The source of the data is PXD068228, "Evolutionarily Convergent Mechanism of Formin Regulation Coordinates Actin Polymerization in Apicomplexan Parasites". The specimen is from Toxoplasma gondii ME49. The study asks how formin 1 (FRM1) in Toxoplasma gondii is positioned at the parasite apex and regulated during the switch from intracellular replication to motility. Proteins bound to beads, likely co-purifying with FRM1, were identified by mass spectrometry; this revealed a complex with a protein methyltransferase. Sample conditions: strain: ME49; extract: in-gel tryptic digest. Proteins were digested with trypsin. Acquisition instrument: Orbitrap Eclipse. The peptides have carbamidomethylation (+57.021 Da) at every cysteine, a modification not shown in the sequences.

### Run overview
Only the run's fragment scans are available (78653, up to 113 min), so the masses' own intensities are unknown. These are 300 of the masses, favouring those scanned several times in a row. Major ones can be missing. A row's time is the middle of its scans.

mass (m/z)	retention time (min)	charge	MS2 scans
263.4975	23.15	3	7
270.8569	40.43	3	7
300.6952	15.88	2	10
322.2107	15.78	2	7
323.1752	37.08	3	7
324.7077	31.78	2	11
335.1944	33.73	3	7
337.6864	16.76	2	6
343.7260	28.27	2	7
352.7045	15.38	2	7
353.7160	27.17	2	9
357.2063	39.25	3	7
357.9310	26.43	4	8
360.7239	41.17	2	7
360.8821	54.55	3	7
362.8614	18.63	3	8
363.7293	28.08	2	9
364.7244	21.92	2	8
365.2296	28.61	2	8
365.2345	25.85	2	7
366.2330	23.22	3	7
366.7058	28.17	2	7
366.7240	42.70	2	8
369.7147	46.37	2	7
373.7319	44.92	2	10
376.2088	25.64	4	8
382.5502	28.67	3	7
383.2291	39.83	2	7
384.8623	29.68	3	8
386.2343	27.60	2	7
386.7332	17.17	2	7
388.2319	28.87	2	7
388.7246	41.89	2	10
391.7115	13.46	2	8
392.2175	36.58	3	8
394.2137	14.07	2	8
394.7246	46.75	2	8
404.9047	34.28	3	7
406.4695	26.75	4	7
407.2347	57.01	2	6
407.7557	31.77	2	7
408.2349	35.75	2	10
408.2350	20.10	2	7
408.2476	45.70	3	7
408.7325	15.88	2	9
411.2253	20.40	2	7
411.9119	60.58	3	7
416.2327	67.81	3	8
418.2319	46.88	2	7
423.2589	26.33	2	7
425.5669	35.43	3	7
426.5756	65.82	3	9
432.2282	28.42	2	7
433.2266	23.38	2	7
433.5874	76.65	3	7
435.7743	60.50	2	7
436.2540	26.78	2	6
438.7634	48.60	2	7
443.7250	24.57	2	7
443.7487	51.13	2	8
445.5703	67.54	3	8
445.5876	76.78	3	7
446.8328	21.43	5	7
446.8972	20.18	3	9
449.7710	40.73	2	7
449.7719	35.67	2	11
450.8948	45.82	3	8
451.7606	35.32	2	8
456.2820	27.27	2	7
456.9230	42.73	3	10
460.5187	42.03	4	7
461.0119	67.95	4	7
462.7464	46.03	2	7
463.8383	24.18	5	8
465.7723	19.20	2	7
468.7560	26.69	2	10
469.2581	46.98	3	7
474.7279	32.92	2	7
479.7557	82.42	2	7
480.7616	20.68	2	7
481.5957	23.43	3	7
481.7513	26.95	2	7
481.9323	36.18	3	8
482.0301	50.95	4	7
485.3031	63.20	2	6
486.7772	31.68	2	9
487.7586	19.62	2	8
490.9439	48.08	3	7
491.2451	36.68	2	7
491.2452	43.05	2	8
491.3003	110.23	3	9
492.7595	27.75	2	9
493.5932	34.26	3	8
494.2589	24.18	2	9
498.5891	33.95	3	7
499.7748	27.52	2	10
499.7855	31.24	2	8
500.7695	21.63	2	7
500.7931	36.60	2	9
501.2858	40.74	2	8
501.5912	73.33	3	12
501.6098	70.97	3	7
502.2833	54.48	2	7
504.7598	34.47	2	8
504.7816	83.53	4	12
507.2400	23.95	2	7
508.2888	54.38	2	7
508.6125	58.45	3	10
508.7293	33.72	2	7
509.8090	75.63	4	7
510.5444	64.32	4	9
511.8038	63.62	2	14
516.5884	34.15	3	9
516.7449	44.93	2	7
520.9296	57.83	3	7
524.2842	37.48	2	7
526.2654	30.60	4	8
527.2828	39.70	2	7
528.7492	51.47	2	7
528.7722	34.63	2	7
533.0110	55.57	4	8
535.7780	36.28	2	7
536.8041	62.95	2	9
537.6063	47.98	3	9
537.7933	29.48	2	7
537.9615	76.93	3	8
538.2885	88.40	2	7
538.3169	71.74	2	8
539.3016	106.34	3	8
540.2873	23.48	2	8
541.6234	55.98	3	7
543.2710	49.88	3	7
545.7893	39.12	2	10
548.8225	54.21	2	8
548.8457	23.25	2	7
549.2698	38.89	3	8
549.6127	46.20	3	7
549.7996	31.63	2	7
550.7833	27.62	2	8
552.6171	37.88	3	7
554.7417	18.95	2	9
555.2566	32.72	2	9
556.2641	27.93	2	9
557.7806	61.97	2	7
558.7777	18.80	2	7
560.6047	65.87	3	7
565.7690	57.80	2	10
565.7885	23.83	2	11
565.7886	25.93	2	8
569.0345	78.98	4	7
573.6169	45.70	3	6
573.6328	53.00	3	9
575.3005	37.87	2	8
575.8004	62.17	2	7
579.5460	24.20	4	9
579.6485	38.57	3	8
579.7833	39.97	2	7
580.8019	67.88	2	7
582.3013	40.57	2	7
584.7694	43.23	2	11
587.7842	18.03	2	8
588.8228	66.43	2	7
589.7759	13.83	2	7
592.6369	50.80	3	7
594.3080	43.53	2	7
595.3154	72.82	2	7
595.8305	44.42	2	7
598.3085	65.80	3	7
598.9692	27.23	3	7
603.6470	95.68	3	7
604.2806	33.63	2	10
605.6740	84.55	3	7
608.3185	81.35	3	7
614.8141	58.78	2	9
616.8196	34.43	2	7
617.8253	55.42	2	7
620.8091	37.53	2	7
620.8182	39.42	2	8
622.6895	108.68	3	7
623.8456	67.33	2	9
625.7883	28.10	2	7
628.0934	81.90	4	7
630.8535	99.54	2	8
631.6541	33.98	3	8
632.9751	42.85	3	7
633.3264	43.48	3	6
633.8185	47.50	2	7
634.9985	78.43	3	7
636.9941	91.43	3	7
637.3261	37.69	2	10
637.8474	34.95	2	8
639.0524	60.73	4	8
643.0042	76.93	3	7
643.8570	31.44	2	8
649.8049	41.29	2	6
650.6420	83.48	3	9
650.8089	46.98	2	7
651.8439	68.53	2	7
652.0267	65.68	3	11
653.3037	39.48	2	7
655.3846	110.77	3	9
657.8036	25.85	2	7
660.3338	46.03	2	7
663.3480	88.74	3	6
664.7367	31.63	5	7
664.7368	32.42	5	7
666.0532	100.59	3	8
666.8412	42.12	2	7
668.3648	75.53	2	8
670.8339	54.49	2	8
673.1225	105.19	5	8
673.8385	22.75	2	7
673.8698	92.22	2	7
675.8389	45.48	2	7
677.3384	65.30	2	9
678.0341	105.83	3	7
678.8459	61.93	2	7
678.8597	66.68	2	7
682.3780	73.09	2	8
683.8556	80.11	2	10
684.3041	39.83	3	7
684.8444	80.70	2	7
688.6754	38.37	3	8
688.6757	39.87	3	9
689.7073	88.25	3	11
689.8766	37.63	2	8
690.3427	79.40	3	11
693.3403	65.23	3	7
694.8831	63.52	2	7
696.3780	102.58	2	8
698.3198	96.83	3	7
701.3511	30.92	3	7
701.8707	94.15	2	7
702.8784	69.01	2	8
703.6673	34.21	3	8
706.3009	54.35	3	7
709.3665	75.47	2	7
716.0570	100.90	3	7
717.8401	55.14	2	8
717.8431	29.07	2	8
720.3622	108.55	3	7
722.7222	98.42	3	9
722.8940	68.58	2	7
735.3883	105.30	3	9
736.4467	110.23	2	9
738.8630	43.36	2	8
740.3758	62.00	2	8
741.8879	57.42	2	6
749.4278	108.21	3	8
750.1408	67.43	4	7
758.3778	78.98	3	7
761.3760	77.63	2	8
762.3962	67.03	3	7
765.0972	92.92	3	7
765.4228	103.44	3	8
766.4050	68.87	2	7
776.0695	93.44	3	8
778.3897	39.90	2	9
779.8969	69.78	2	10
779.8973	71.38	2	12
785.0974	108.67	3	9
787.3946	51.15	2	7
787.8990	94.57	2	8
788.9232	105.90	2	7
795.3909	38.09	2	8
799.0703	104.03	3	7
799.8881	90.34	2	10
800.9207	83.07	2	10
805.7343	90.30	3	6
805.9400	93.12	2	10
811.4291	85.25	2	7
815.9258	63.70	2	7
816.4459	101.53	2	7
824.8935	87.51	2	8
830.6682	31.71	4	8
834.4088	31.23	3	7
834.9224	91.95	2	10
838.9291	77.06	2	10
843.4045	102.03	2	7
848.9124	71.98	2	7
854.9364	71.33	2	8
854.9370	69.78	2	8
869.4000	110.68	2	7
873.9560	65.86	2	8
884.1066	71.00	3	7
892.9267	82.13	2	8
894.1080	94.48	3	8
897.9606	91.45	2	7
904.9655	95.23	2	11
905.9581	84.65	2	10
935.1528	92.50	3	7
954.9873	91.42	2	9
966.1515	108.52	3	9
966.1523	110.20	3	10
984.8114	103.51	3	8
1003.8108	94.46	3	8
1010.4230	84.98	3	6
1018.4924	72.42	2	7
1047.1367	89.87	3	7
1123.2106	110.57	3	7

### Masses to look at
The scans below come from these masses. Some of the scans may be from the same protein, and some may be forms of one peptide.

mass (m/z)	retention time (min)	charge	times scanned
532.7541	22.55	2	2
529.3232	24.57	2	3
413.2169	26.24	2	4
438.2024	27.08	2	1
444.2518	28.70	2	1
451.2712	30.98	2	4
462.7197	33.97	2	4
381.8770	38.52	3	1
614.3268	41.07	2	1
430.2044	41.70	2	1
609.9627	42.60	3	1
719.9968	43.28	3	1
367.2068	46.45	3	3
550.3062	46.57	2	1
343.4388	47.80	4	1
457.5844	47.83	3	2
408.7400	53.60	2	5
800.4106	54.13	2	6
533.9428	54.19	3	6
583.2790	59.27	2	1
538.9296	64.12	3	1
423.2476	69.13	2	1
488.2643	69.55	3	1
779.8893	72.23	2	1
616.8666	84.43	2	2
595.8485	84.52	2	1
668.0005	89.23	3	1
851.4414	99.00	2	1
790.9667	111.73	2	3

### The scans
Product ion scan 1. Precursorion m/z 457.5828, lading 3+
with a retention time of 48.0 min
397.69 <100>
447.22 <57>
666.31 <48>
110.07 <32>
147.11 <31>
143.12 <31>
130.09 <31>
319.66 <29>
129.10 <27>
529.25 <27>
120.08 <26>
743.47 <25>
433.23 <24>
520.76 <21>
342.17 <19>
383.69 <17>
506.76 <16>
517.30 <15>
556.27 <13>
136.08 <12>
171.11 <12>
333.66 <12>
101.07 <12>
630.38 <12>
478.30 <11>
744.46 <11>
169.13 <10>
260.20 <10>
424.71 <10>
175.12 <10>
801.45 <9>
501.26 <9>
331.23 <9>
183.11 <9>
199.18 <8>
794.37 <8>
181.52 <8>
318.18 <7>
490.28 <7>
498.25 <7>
Matched peaks: 101.07: imm Q, 110.07: imm H, 120.08: imm F, 129.10: y1-H2O+, 130.09: y1-NH3+, 147.11: y1+, 260.20: y2+, 318.18: internal VFA, 331.23: y3+, 333.66: b5++, 397.69: b6++, 447.22: b7++, 478.30: y4+, 501.26: a4+, 520.76: b8++, 529.25: b4+, 556.27: b9++, 666.31: b5+, 794.37: b6+
Leading candidate: DRWAHQVFALK, probability 99%

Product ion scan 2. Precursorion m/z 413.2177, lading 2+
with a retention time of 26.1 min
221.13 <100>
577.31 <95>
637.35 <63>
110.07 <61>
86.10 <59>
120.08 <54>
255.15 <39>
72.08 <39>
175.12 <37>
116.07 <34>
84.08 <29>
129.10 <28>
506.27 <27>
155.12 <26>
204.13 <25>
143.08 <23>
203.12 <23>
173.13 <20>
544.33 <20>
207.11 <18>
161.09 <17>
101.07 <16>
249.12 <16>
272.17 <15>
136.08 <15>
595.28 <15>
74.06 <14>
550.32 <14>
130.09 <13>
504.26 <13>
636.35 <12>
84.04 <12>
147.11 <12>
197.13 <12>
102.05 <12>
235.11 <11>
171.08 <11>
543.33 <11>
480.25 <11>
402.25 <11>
Matched peaks: 74.06: a1+, 120.08: imm F, 136.08: imm Y, 175.12: y1+, 221.13: a2+, 249.12: b2+, 255.15: y2-NH3+, 272.17: y2+, 506.27: y4+, 577.31: y5+
Leading candidate: TFAAYPR, probability 99%

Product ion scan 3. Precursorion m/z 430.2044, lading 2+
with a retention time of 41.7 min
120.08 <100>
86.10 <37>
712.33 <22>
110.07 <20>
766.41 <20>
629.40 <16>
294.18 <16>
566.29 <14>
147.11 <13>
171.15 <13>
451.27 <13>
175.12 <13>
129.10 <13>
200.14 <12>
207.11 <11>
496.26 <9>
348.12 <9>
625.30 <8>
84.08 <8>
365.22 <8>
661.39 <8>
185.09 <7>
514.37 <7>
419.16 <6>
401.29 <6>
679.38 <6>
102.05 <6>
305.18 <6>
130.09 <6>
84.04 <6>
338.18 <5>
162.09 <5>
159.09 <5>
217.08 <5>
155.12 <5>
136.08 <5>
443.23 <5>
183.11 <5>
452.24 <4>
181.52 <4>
Matched peaks: 84.04: imm E-H2O, 84.08: imm K-NH3, 102.05: imm E, 120.08: imm F, 129.10: y1-H2O+, 130.09: y1-NH3+, 147.11: y1+, 207.11: a2+, 294.18: y2+, 348.12: internal SEM, 365.22: y3+, 419.16: internal SEMA, 496.26: y4+, 625.30: y5+, 712.33: y6+
Leading candidate: FSEMAFK, probability 99%
Likely also present: NLTGHSIDLYR, 3+, precursor 430.23. Ions: 175.12: y1+, 338.18: y2+, 451.27: y3+, 566.29: y4+, 679.38: y5+, 766.41: y6+

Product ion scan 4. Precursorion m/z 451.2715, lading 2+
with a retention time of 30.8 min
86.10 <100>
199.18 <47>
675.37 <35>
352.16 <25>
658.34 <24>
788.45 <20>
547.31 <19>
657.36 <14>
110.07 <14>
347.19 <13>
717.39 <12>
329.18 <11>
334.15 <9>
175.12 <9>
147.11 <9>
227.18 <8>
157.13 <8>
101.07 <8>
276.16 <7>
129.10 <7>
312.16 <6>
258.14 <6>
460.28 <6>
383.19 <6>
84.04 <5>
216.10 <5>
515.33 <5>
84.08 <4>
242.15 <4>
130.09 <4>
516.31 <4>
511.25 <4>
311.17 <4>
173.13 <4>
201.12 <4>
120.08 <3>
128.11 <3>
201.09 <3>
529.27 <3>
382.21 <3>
Matched peaks: 84.04: imm E-H2O, 84.08: imm K-NH3, 86.10: imm L/I, 101.07: imm Q, 129.10: y1-H2O+, 130.09: y1-NH3+, 147.11: y1+, 173.13: internal SL-CO, 199.18: a2+, 201.09: internal AE, 201.12: internal SL, 216.10: internal QS, 227.18: b2+, 242.15: internal LQ, 258.14: y2-H2O+, 276.16: y2+, 329.18: y3-H2O+, 347.19: y3+, 460.28: y4+, 547.31: y5+, 657.36: y6-H2O+, 658.34: y6-NH3+, 675.37: y6+, 788.45: y7+
Leading candidate: LLQSLAEK, probability 99%

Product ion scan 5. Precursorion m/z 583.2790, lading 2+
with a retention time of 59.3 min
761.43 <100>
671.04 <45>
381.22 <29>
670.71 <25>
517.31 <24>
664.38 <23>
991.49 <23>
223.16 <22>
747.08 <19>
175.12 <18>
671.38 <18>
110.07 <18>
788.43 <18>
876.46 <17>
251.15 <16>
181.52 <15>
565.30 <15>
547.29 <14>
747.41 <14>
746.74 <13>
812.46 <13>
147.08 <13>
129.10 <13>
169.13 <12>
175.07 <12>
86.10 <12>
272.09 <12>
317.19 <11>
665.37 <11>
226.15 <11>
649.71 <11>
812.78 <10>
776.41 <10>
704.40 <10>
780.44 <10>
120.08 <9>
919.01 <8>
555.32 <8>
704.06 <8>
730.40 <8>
Matched peaks: 86.10: imm L/I, 120.08: imm F, 147.08: a2+, 175.07: b2+, 175.12: y1+, 272.09: b3-H2O+, 317.19: y3+, 381.22: y7++, 517.31: y5+, 664.38: y6+, 761.43: y7+, 876.46: y8+, 991.49: y9+
Leading candidate: SSDDPFSLAAR, probability 99%

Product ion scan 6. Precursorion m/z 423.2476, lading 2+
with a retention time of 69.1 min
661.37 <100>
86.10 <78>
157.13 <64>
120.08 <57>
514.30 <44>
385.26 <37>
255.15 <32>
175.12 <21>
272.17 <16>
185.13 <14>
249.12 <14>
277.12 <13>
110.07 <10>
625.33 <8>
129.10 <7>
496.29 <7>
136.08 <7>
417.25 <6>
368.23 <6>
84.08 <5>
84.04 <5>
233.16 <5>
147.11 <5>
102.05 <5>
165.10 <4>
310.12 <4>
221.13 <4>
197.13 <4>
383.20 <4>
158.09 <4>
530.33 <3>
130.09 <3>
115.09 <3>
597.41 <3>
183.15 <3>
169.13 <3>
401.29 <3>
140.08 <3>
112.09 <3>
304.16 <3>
Matched peaks: 84.04: imm E-H2O, 86.10: imm L/I, 102.05: imm E, 112.09: imm R-NH3, 120.08: imm F, 157.13: a2+, 158.09: y1-NH3+, 175.12: y1+, 185.13: b2+, 249.12: internal FE-CO, 255.15: y2-NH3+, 272.17: y2+, 277.12: internal FE, 368.23: y3-NH3+, 385.26: y3+, 496.29: y4-H2O+, 514.30: y4+, 661.37: y5+
Leading candidate: ALFELPR, probability 99%

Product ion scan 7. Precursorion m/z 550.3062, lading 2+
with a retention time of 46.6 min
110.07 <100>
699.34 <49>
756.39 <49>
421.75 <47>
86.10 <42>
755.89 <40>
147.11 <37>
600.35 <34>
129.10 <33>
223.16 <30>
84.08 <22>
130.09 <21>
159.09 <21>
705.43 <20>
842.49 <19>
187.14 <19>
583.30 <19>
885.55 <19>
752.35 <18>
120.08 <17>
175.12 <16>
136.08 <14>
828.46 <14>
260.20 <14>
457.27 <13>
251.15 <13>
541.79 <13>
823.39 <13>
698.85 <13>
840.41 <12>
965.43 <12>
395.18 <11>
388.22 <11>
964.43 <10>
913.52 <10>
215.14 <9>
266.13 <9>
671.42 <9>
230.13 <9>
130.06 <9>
Compared with scan 1, this peptide measures about 271.13 Da lighter. Recurring here: scan 1's y1+ and y2+. Shifted by that mass: scan 1's b5+ to 395.18 (b3+ here).
Matched peaks: 84.08: imm K-NH3, 86.10: imm L/I, 110.07: imm H, 120.08: imm F, 129.10: y1-H2O+, 130.09: y1-NH3+, 147.11: y1+, 159.09: imm W, 230.13: a2+, 260.20: y2+, 266.13: internal HQ, 395.18: b3+, 421.75: y7++, 541.79: parent-NH3++, 705.43: y6+, 752.35: b6-NH3+, 823.39: b7-NH3+, 840.41: b7+, 842.49: y7+, 913.52: y8+
Leading candidate: WAHQVFALK, probability 99%

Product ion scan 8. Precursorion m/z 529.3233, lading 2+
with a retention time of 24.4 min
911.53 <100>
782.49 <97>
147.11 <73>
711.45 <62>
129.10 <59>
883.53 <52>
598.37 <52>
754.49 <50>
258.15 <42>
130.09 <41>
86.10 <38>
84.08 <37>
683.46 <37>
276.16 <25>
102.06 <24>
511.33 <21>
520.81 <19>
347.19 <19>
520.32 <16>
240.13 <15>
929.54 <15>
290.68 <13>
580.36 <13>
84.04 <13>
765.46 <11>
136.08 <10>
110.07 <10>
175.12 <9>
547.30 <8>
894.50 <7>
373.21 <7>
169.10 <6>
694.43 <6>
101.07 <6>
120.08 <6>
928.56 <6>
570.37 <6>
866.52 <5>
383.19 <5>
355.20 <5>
Compared with scan 4, this peptide measures about 156.10 Da heavier. The peaks in common include that scan's y1+, y2+, y3+ and y5+.
Matched peaks: 84.04: imm E-H2O, 84.08: imm K-NH3, 86.10: imm L/I, 101.07: imm Q, 102.06: imm E, 129.10: y1-H2O+, 130.09: y1-NH3+, 147.11: y1+, 258.15: y2-H2O+, 276.16: y2+, 290.68: b5-H2O++, 347.19: y3+, 511.33: b4+, 520.32: parent-H2O++, 520.81: parent-NH3++, 547.30: y5+, 570.37: a5+, 580.36: b5-H2O+, 598.37: b5+, 683.46: a6+, 694.43: b6-NH3+, 711.45: b6+, 754.49: a7+, 765.46: b7-NH3+, 782.49: b7+, 883.53: y8-H2O+, 894.50: b8-NH3+, 911.53: b8+
Leading candidate: RLLQSLAEK, probability 99%

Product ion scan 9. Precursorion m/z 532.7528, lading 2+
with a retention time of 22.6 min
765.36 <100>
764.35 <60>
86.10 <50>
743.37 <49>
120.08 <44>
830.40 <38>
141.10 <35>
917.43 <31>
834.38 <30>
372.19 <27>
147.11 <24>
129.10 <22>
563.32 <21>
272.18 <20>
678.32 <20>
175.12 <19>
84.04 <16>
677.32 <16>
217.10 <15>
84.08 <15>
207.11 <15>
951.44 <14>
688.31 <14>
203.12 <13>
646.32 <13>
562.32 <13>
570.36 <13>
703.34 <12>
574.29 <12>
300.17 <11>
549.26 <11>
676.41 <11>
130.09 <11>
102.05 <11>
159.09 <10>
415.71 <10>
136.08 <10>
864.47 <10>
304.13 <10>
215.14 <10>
Matched peaks: 84.04: imm E-H2O, 102.05: imm E, 120.08: imm F, 175.12: y1+, 207.11: a2+, 217.10: b2-H2O+, 304.13: b3-H2O+, 372.19: y6++, 415.71: y7++, 646.32: y5+, 743.37: y6+, 830.40: y7+, 917.43: y8+
Leading candidate: FSSPDQVER, probability 99%

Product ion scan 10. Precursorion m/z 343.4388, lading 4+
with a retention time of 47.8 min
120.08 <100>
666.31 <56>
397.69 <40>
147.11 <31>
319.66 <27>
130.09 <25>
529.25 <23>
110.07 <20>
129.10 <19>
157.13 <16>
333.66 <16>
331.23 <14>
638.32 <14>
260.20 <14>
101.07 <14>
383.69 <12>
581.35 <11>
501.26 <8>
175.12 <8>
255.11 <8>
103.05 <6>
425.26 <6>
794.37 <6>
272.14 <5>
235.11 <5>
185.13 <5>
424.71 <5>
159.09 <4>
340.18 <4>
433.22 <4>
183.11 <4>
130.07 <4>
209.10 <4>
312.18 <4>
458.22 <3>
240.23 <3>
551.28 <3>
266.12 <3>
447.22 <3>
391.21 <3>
The same neutral mass as scan 1, in a different charge state and at about the same time. Recurring here: that scan's b5+, b5++, b6+, b6++, b7++, y1+, y2+ and y3+.
Matched peaks: 101.07: imm Q, 110.07: imm H, 120.08: imm F, 129.10: y1-H2O+, 130.09: y1-NH3+, 147.11: y1+, 157.13: internal AL-CO, 159.09: imm W, 185.13: internal AL, 209.10: internal AH, 255.11: b2-NH3+, 260.20: y2+, 266.12: internal HQ, 272.14: b2+, 331.23: y3+, 333.66: b5++, 397.69: b6++, 447.22: b7++, 458.22: b3+, 501.26: a4+, 529.25: b4+, 551.28: internal RWAH, 638.32: a5+, 666.31: b5+, 794.37: b6+
Leading candidate: DRWAHQVFALK, probability 99%

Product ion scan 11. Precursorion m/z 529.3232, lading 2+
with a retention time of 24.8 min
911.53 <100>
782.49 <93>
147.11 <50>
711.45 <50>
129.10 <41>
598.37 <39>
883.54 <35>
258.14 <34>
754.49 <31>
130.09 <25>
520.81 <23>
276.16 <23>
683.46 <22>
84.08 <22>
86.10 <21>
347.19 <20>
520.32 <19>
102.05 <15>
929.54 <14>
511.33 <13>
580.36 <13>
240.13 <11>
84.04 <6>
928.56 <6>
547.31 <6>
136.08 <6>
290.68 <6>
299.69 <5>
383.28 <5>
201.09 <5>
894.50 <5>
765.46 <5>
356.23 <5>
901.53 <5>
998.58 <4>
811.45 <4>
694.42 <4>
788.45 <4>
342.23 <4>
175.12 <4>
The same precursor as scan 8 and at about the same time. Shared peaks include scan 8's b5+, b6+, b7+, b8+, y1+, y2+, y3+ and y5+.
Matched peaks: 84.04: imm E-H2O, 84.08: imm K-NH3, 86.10: imm L/I, 102.05: imm E, 129.10: y1-H2O+, 130.09: y1-NH3+, 147.11: y1+, 201.09: internal AE, 258.14: y2-H2O+, 276.16: y2+, 290.68: b5-H2O++, 299.69: b5++, 347.19: y3+, 356.23: b6++, 383.28: b3+, 511.33: b4+, 520.32: parent-H2O++, 520.81: parent-NH3++, 547.31: y5+, 580.36: b5-H2O+, 598.37: b5+, 683.46: a6+, 694.42: b6-NH3+, 711.45: b6+, 754.49: a7+, 765.46: b7-NH3+, 782.49: b7+, 788.45: y7+, 883.54: a8+, 894.50: b8-NH3+, 901.53: y8+, 911.53: b8+
Leading candidate: RLLQSLAEK, probability 99%

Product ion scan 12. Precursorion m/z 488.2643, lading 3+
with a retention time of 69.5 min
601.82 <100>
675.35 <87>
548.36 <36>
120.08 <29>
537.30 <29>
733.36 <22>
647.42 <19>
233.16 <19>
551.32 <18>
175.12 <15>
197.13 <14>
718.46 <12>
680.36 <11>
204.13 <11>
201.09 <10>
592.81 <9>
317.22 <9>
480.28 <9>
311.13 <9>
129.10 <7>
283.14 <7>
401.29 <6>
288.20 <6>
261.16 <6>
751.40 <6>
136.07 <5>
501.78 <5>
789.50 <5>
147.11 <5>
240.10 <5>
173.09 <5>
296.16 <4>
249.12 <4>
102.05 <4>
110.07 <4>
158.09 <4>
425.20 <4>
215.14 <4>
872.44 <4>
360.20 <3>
Matched peaks: 102.05: imm E, 120.08: imm F, 158.09: y1-NH3+, 173.09: internal EA-CO, 175.12: y1+, 201.09: internal EA, 233.16: a2+, 261.16: b2+, 360.20: y3+, 501.78: y8++, 537.30: y9++, 592.81: y10-H2O++, 601.82: y10++, 675.35: y11++, 733.36: y6+, 872.44: y7-NH3+
Leading candidate: IFEALRPFEQGR, probability 99%

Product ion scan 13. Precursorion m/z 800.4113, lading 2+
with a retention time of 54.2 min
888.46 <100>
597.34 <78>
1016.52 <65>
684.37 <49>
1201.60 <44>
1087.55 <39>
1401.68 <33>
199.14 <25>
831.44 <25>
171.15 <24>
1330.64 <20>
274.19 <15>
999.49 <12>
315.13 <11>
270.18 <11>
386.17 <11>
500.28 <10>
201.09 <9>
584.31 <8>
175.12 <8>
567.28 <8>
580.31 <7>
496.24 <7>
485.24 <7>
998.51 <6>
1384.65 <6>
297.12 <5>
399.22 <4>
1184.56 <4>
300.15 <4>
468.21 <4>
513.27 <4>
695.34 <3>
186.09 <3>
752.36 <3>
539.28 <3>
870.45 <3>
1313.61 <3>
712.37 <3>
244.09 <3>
Matched peaks: 171.15: a2+, 175.12: y1+, 186.09: internal NA, 199.14: b2+, 201.09: internal AE, 244.09: internal EN, 270.18: b3+, 274.19: y2+, 297.12: internal AEN-H2O, 300.15: internal VAE, 315.13: internal AEN, 386.17: internal AENA, 399.22: b4+, 496.24: b5-NH3+, 500.28: y4+, 513.27: b5+, 567.28: b6-NH3+, 580.31: y5-NH3+, 584.31: b6+, 597.34: y5+, 684.37: y6+, 695.34: b7-NH3+, 712.37: b7+, 752.36: b8-NH3+, 831.44: y7+, 870.45: y8-H2O+, 888.46: y8+, 998.51: y9-H2O+, 999.49: y9-NH3+, 1016.52: y9+, 1087.55: y10+, 1184.56: y11-NH3+, 1201.60: y11+, 1313.61: y12-NH3+, 1330.64: y12+, 1384.65: y13-NH3+, 1401.68: y13+
Leading candidate: VVAENAQGFSPPEVR, probability 99%

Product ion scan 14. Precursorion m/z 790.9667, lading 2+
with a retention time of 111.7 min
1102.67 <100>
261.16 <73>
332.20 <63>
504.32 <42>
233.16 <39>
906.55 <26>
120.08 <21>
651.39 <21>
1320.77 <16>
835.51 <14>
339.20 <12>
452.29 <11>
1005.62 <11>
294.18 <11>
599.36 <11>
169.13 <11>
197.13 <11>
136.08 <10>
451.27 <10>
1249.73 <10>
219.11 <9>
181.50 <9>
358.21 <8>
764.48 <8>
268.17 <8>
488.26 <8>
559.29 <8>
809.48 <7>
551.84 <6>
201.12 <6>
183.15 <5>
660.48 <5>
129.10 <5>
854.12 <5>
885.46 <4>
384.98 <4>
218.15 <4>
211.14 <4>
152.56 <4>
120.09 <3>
Matched peaks: 120.08: imm F, 129.10: y1-H2O+, 169.13: internal PV-CO, 183.15: internal PI-CO, 197.13: internal PV, 211.14: internal PI, 219.11: internal FA, 233.16: a2+, 261.16: b2+, 268.17: internal PVA, 294.18: y2+, 332.20: b3+, 339.20: internal PVAA, 358.21: internal LFP, 452.29: internal PVAAL, 504.32: y4+, 551.84: y10++, 599.36: internal PVAALF, 651.39: y5+, 764.48: y6+, 835.51: y7+, 906.55: y8+, 1005.62: y9+, 1102.67: y10+, 1249.73: y11+, 1320.77: y12+
Leading candidate: LFAFPVAALFPIFK, probability 99%

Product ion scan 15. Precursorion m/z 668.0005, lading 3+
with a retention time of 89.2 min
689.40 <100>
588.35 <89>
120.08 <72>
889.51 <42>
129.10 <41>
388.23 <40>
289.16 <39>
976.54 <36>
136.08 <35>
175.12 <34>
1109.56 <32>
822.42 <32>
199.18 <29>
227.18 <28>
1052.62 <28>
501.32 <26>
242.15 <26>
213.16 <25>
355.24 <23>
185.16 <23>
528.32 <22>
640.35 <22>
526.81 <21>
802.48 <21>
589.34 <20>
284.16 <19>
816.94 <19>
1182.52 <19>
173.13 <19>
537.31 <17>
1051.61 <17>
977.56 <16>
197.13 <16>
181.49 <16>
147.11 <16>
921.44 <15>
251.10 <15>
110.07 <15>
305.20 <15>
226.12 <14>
Matched peaks: 120.08: imm F, 175.12: y1+, 185.16: internal LV-CO, 213.16: internal LV, 226.12: b2-H2O+, 289.16: y3+, 388.23: y4+, 501.32: y5+, 588.35: y6+, 689.40: y7+, 802.48: y8+, 889.51: y9+, 976.54: y10+, 1182.52: b12-H2O+
Leading candidate: DKSDFGFGTASSLTSLVGGR, probability 90%

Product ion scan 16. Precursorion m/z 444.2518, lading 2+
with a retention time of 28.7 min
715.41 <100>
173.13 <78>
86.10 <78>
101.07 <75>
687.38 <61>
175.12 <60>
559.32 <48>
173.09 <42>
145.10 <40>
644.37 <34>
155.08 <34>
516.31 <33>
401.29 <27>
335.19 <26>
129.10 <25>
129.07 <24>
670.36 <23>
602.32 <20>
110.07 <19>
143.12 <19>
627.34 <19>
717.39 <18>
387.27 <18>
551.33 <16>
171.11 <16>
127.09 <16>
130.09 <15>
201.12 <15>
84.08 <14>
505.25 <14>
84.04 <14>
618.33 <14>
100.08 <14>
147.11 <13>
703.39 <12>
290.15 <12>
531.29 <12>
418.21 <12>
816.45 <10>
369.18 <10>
Matched peaks: 84.04: imm Q-NH3, 86.10: imm L/I, 101.07: imm Q, 145.10: a2+, 155.08: b2-H2O+, 173.09: b2+, 175.12: y1+, 401.29: y3+, 516.31: y4+, 627.34: y5-NH3+, 644.37: y5+, 715.41: y6+, 816.45: y7+
Leading candidate: ATAQDLIR, probability 99%

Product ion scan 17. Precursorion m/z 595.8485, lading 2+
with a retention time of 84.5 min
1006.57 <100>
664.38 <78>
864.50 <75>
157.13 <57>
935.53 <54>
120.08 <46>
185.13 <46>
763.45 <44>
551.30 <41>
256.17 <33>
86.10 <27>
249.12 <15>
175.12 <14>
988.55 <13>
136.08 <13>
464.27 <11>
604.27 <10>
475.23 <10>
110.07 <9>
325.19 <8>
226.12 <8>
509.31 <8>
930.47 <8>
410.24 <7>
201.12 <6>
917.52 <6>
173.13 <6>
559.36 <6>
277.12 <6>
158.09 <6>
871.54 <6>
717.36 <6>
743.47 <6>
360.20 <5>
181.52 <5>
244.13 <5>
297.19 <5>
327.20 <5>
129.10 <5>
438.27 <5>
Matched peaks: 86.10: imm L/I, 120.08: imm F, 157.13: a2+, 158.09: y1-NH3+, 173.13: internal TV-CO, 175.12: y1+, 185.13: b2+, 201.12: internal TV, 226.12: internal AAT-H2O, 244.13: internal AAT, 256.17: b3+, 327.20: b4+, 410.24: b5-H2O+, 464.27: y4+, 509.31: b6-H2O+, 551.30: y5+, 664.38: y6+, 763.45: y7+, 864.50: y8+, 917.52: y9-H2O+, 935.53: y9+, 988.55: y10-H2O+, 1006.57: y10+
Leading candidate: AIAATVLSAFAR, probability 99%

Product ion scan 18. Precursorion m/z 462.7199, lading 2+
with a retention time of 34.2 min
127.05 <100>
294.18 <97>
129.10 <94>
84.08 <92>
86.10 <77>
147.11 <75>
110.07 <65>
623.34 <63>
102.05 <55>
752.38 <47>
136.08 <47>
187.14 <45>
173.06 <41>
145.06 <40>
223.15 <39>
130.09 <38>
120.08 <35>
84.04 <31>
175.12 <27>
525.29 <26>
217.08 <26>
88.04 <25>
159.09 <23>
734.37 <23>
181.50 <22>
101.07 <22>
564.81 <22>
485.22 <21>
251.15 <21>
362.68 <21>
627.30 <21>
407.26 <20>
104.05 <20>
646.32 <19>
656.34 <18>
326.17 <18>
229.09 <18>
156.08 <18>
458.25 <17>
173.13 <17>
Matched peaks: 84.04: imm E-H2O, 84.08: imm K-NH3, 86.10: imm L/I, 88.04: imm D, 102.05: imm E, 120.08: imm F, 129.10: y1-H2O+, 130.09: y1-NH3+, 145.06: a2+, 147.11: y1+, 173.06: b2+, 294.18: y2+, 407.26: y3+, 623.34: y5+, 734.37: y6-H2O+, 752.38: y6+
Leading candidate: GDESELFK, probability 99%

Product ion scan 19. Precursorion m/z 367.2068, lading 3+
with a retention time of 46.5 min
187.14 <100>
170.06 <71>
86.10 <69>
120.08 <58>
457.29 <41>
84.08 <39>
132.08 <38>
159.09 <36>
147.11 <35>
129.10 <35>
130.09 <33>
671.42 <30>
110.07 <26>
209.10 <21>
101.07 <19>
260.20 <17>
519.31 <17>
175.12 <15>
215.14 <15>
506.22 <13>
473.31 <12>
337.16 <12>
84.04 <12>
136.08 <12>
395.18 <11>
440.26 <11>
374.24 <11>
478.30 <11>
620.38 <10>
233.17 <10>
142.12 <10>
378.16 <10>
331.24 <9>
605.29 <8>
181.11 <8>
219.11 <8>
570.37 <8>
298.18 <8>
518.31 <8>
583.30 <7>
Same neutral mass as scan 7, at another charge and at about the same time. Recurring here: scan 7's b3+, y1+ and y2+.
Matched peaks: 84.04: imm Q-NH3, 84.08: imm K-NH3, 86.10: imm L/I, 101.07: imm Q, 110.07: imm H, 120.08: imm F, 129.10: y1-H2O+, 130.09: y1-NH3+, 147.11: y1+, 159.09: imm W, 260.20: y2+, 331.24: y3+, 337.16: internal AHQ, 395.18: b3+, 478.30: y4+, 506.22: b4-NH3+, 605.29: b5-NH3+
Leading candidate: WAHQVFALK, probability 99%

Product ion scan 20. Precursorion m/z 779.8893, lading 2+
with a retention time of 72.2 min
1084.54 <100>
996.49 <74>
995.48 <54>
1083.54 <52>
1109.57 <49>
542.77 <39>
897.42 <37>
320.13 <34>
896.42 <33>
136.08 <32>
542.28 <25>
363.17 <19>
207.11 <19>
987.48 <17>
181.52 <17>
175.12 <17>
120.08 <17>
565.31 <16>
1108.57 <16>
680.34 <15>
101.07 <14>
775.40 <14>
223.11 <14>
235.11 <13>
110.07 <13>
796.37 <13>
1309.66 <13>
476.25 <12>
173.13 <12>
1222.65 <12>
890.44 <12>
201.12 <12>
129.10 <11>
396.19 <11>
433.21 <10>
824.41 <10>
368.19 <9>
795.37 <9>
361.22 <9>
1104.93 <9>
Matched peaks: 136.08: imm Y, 175.12: y1+, 223.11: a2+, 320.13: b3-H2O+, 433.21: b4-H2O+, 565.31: y4+, 680.34: y5+, 795.37: y6+, 896.42: y7+, 897.42: y7+ isotope, 995.48: y8+, 1108.57: y9+
Leading candidate: YSSLIVTDDNLYR, probability 99%
Likely also present: SFQLPPNAVEDSVR, 2+, precursor 779.90. Ions: 235.11: b2+, 361.22: y3+, 363.17: b3+, 476.25: b4+, 775.40: y7+, 1083.54: y10+

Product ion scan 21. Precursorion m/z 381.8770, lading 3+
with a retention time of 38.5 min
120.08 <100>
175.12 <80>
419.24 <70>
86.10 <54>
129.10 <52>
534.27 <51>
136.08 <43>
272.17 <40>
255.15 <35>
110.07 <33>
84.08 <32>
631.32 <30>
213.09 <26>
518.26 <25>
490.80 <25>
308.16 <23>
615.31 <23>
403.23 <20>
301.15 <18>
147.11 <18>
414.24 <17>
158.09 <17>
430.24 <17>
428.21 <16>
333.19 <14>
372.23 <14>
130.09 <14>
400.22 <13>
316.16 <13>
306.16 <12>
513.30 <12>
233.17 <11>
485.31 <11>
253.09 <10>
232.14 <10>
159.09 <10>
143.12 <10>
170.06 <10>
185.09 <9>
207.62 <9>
Matched peaks: 84.08: imm K-NH3, 86.10: imm L/I, 120.08: imm F, 158.09: y1-NH3+, 175.12: y1+, 185.09: internal PD-CO, 207.62: b4++, 213.09: internal PD, 255.15: y2-NH3+, 272.17: y2+, 301.15: internal KGD, 316.16: y5++, 400.22: internal KGDV, 414.24: b4+, 419.24: y3+, 428.21: b8-NH3++, 485.31: a5+, 513.30: b5+, 534.27: y4+, 631.32: y5+
Leading candidate: IKGDVPDFPR, probability 98%

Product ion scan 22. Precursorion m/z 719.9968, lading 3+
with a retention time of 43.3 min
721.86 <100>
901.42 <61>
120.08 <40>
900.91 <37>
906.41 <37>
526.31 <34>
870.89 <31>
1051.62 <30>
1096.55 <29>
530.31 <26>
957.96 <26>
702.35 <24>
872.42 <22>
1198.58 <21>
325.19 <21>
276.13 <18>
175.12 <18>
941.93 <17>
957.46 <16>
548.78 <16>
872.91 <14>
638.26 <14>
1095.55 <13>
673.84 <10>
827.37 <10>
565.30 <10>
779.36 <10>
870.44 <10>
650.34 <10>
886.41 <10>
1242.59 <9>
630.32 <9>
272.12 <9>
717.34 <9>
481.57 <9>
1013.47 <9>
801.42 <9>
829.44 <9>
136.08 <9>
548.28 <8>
Matched peaks: 120.08: imm F, 175.12: y1+, 272.12: internal VGD, 276.13: b3+, 530.31: y5+, 702.35: y7+, 801.42: y8+, 827.37: y17++, 870.89: y18++, 906.41: y19++, 941.93: y20++, 1198.58: y13+
Leading candidate: GAFAASGTCHGGPDAVGDGLGQR, probability 90%

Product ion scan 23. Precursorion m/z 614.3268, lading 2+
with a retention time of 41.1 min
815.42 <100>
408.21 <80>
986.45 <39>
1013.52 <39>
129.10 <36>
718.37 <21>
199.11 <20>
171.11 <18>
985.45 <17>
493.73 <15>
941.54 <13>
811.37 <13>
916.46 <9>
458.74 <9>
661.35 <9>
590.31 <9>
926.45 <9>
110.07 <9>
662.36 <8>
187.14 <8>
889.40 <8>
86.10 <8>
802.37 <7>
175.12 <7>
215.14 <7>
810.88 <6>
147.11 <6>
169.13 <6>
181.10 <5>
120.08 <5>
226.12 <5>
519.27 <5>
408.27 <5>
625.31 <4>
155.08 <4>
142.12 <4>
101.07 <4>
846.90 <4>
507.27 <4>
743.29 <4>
Matched peaks: 86.10: imm L/I, 155.08: internal PG, 171.11: internal TP-CO, 175.12: y1+, 181.10: internal TP-H2O, 187.14: a2+, 199.11: internal TP, 215.14: b2+, 226.12: internal PGA, 408.21: y8++, 458.74: y9++, 507.27: y10++, 519.27: y4+, 590.31: y5+, 661.35: y6+, 718.37: y7+, 815.42: y8+, 916.46: y9+, 1013.52: y10+
Leading candidate: LTPTPGAAALCR, probability 99%

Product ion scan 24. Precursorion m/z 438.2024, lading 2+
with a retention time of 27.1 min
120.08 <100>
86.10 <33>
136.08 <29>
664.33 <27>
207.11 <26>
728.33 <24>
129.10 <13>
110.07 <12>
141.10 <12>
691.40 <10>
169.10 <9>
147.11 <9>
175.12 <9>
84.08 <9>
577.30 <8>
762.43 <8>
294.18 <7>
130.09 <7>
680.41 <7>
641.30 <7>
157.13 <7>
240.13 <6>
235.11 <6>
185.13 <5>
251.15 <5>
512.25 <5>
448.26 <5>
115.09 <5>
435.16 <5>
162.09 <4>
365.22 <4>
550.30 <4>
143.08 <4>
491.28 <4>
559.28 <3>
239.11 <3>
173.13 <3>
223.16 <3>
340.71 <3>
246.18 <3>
Relative to scan 3, the neutral mass is about 16.00 Da heavier. Recurring here: that scan's y1+, y2+ and y3+. Shifted by that mass: scan 3's y4+ to 512.25, y5+ to 641.30, y6+ to 728.33.
Matched peaks: 84.08: imm K-NH3, 120.08: imm F, 129.10: y1-H2O+, 130.09: y1-NH3+, 147.11: y1+, 207.11: a2+, 235.11: b2+, 294.18: y2+, 365.22: y3+, 435.16: internal SEM[+15.9949]A, 448.26: y4-CH4SO+, 512.25: y4+, 577.30: y5-CH4SO+, 641.30: y5+, 664.33: y6-CH4SO+, 728.33: y6+
Leading candidate: FSEM[+15.9949]AFK, probability 99%

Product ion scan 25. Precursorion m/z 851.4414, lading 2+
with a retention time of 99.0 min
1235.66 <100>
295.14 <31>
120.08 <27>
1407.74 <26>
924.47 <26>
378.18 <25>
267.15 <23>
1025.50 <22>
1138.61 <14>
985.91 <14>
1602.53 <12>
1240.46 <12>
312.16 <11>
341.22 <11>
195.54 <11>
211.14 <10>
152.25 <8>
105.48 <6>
Matched peaks: 120.08: imm F, 211.14: internal PL, 267.15: a2+, 295.14: b2+, 378.18: b3-H2O+, 924.47: y8+, 1025.50: y9+, 1138.61: y10+, 1235.66: y11+, 1407.74: y13+
Leading candidate: FFTAPLTTAFLDTEK, probability 90%

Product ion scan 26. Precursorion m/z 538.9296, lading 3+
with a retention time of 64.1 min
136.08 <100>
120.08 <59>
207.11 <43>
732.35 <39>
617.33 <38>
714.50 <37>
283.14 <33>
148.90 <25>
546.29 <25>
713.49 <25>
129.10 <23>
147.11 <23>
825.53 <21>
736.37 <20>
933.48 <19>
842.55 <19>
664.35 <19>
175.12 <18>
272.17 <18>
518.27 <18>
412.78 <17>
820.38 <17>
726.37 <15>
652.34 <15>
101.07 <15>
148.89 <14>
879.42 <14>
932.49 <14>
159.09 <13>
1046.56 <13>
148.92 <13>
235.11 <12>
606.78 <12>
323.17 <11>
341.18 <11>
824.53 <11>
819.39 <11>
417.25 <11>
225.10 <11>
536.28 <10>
Matched peaks: 120.08: imm F, 175.12: y1+, 225.10: b2+, 417.25: y3+, 518.27: b5-H2O+, 536.28: b5+, 546.29: y4+, 617.33: y5+, 732.35: y6+, 736.37: b7+, 879.42: y7+
Leading candidate: HSPLTAEFDAELER, probability 99%

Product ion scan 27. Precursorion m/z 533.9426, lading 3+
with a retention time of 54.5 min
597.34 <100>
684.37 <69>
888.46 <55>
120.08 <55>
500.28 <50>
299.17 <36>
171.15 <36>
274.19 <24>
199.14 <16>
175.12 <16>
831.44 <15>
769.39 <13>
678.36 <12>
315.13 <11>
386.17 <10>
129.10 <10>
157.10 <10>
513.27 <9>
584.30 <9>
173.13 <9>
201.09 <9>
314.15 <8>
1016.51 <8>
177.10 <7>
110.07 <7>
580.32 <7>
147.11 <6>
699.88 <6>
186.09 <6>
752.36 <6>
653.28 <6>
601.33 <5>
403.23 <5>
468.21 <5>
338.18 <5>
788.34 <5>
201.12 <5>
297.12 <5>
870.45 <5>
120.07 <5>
The same neutral mass as scan 13, at another charge and at about the same time. Recurring here: scan 13's y1+, y2+, y4+, y5+, y6+, y7+, y8+ and y9+.
Matched peaks: 120.08: imm F, 171.15: a2+, 175.12: y1+, 186.09: internal NA, 199.14: b2+, 201.09: internal AE, 274.19: y2+, 297.12: internal AEN-H2O, 299.17: y5++, 314.15: internal NAQ, 315.13: internal AEN, 386.17: internal AENA, 403.23: y3+, 500.28: y4+, 513.27: b5+, 584.30: b6+, 597.34: y5+, 684.37: y6+, 752.36: b8-NH3+, 769.39: b8+, 831.44: y7+, 870.45: y8-H2O+, 888.46: y8+, 1016.51: y9+
Leading candidate: VVAENAQGFSPPEVR, probability 99%

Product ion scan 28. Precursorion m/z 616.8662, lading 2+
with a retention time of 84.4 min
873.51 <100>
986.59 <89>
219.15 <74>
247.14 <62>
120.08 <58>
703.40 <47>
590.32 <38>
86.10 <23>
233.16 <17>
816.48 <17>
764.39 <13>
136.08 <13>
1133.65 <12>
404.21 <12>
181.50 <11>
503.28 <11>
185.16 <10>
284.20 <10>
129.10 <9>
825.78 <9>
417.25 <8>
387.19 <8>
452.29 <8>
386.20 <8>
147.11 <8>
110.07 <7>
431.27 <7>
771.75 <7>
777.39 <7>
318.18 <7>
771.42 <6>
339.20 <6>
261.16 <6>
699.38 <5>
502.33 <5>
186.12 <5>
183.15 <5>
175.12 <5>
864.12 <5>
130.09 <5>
Matched peaks: 86.10: imm L/I, 120.08: imm F, 129.10: y1-H2O+, 130.09: y1-NH3+, 147.11: y1+, 219.15: a2+, 233.16: internal FL-CO, 247.14: b2+, 261.16: internal FL, 284.20: internal LGL, 318.18: internal FLG, 386.20: y3-H2O+, 387.19: y3-NH3+, 404.21: y3+, 417.25: b4+, 431.27: internal FLGL, 503.28: y4+, 590.32: y5+, 703.40: y6+, 816.48: y7+, 873.51: y8+, 986.59: y9+, 1133.65: y10+
Leading candidate: VFLGLLSVQEK, probability 99%

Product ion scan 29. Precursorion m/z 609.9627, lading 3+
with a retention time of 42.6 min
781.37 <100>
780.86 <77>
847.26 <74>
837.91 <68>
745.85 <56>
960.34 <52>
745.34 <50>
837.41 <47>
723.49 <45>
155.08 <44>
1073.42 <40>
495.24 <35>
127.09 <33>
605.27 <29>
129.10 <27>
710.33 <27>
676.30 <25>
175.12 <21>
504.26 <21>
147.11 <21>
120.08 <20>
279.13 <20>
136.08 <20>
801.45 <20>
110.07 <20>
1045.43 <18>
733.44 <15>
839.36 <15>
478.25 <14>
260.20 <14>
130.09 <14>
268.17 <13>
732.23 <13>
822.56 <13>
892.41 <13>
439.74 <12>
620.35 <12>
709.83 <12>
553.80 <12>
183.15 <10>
Matched peaks: 127.09: a2+, 155.08: b2+, 175.12: y1+, 268.17: b3+, 709.83: y11++, 745.34: y12++, 745.85: y12++ isotope, 780.86: y13++, 781.37: y13++ isotope, 837.41: y14++, 837.91: y14++ isotope
Leading candidate: GPLAAEEEREEIEAER, probability 90%

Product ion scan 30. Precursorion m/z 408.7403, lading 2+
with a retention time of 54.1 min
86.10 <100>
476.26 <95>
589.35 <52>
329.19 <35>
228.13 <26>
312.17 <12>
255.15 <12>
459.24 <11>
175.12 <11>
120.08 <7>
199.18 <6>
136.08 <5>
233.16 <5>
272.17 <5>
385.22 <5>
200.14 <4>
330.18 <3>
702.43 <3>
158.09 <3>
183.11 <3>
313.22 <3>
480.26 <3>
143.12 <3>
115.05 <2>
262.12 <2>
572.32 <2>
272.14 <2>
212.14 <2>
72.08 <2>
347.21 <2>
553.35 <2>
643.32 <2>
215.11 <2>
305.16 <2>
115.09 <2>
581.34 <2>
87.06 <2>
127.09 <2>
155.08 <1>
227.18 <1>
Matched peaks: 86.10: imm L/I, 87.06: a2+, 115.05: b2+, 120.08: imm F, 127.09: internal GP-CO, 155.08: internal GP, 158.09: y1-NH3+, 175.12: y1+, 199.18: internal LL-CO, 200.14: a3+, 227.18: internal LL, 228.13: b3+, 255.15: y2-NH3+, 272.17: y2+, 312.17: y3-NH3+, 329.19: y3+, 459.24: y4-NH3+, 476.26: y4+, 572.32: y5-NH3+, 589.35: y5+, 702.43: y6+
Leading candidate: GGLLFGPR, probability 99%

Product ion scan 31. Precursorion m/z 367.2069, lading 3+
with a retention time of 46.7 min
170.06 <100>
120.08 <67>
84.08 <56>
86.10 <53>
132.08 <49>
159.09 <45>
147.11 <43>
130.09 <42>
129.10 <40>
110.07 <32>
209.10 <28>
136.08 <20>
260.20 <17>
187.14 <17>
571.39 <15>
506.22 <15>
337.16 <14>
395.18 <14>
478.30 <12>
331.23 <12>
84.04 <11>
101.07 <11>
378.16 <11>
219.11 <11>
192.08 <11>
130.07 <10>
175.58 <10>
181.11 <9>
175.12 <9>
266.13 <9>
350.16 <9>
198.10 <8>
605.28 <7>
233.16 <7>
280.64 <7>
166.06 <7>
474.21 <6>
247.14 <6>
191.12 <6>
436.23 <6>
The same precursor as scan 19 and at about the same time. The peaks in common include scan 19's b3+, y1+, y2+, y3+ and y4+.
Matched peaks: 84.04: imm Q-NH3, 84.08: imm K-NH3, 86.10: imm L/I, 101.07: imm Q, 110.07: imm H, 120.08: imm F, 129.10: y1-H2O+, 130.09: y1-NH3+, 147.11: y1+, 159.09: imm W, 181.11: internal AH-CO, 191.12: internal FA-CO, 198.10: b3++, 209.10: internal AH, 219.11: internal FA, 247.14: internal VF, 260.20: y2+, 266.13: internal HQ, 331.23: y3+, 337.16: internal AHQ, 395.18: b3+, 436.23: internal AHQV, 478.30: y4+, 506.22: b4-NH3+, 605.28: b5-NH3+
Leading candidate: WAHQVFALK, probability 99%

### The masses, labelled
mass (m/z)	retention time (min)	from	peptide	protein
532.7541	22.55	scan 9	FSSPDQVER	Transmembrane protein (S8F2W0)
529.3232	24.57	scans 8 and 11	RLLQSLAEK	Longevity-assurance protein (LAG1) domain-containing protein (A0A125YW34)
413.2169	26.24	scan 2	TFAAYPR	Longevity-assurance protein (LAG1) domain-containing protein (A0A125YW34)
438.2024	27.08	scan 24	FSEM[+15.9949]AFK	Longevity-assurance protein (LAG1) domain-containing protein (A0A125YW34)
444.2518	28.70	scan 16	ATAQDLIR	Uncharacterized protein (S8F8V2)
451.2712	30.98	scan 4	LLQSLAEK	Longevity-assurance protein (LAG1) domain-containing protein (A0A125YW34)
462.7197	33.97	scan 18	GDESELFK	Longevity-assurance protein (LAG1) domain-containing protein (A0A125YW34)
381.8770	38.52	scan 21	IKGDVPDFPR	Uncharacterized protein (S8F8V2)
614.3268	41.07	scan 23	LTPTPGAAALCR	phosphoserine phosphatase (A0A7J6KFS8)
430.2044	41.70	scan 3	FSEMAFK	Longevity-assurance protein (LAG1) domain-containing protein (A0A125YW34)
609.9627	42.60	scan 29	GPLAAEEEREEIEAER	phosphoserine phosphatase (A0A7J6KFS8)
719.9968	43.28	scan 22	GAFAASGTCHGGPDAVGDGLGQR	phosphoserine phosphatase (A0A7J6KFS8)
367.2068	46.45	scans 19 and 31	WAHQVFALK	Longevity-assurance protein (LAG1) domain-containing protein (A0A125YW34)
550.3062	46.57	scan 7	WAHQVFALK	Longevity-assurance protein (LAG1) domain-containing protein (A0A125YW34)
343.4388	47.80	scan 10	DRWAHQVFALK	Longevity-assurance protein (LAG1) domain-containing protein (A0A125YW34)
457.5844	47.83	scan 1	DRWAHQVFALK	Longevity-assurance protein (LAG1) domain-containing protein (A0A125YW34)
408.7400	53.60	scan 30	GGLLFGPR	Rhoptry protein 7 (G4XMZ7)
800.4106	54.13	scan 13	VVAENAQGFSPPEVR	Rhoptry protein 7 (G4XMZ7)
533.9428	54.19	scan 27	VVAENAQGFSPPEVR	Rhoptry protein 7 (G4XMZ7)
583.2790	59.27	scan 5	SSDDPFSLAAR	Uncharacterized protein (S8F8V2)
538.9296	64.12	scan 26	HSPLTAEFDAELER	Transmembrane protein (S8F2W0)
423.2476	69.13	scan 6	ALFELPR	Uncharacterized protein (S8F8V2)
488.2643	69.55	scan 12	IFEALRPFEQGR	phosphoserine phosphatase (A0A7J6KFS8)
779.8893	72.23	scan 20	YSSLIVTDDNLYR	Uncharacterized protein (S8F8V2)
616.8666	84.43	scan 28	VFLGLLSVQEK	Transmembrane protein (S8F2W0)
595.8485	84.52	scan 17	AIAATVLSAFAR	Uncharacterized protein (S8F8V2)
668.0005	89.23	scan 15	DKSDFGFGTASSLTSLVGGR	Uncharacterized protein (S8F8V2)
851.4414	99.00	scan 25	FFTAPLTTAFLDTEK	Uncharacterized protein (S8F8V2)
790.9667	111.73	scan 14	LFAFPVAALFPIFK	Longevity-assurance protein (LAG1) domain-containing protein (A0A125YW34)

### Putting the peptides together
- Scans 1, 2, 3, 4, 7, 8, 10, 11, 14, 18, 19, 24 and 31: 8 peptides of Longevity-assurance protein (LAG1) domain-containing protein (TGME49_283710, A0A125YW34). These scans cover residues 35-41, 65-73, 78-88, 92-98, 127-134 and 243-256 of its 342 residues.
- Scans 5, 6, 15, 16, 17, 20, 21 and 25: 8 peptides of Uncharacterized protein (TGME49_209490, S8F8V2). These scans cover residues 211-221, 271-285, 320-329, 337-348, 423-435, 441-460 and 476-490 of its 505 residues.
- Scans 9, 26 and 28: 3 peptides of Transmembrane protein (TGME49_203400, S8F2W0). These scans cover residues 385-398 and 468-487 of its 580 residues.
- Scans 12, 22, 23 and 29: 4 peptides of phosphoserine phosphatase (TGRH88_001580, A0A7J6KFS8). These scans cover residues 276-291, 1295-1306, 1509-1531 and 1734-1745 of its 1910 residues.
- Scans 13, 27 and 30: 2 peptides of Rhoptry protein 7 (G4XMZ7). These scans cover residues 441-455 and 459-466 of its 575 residues.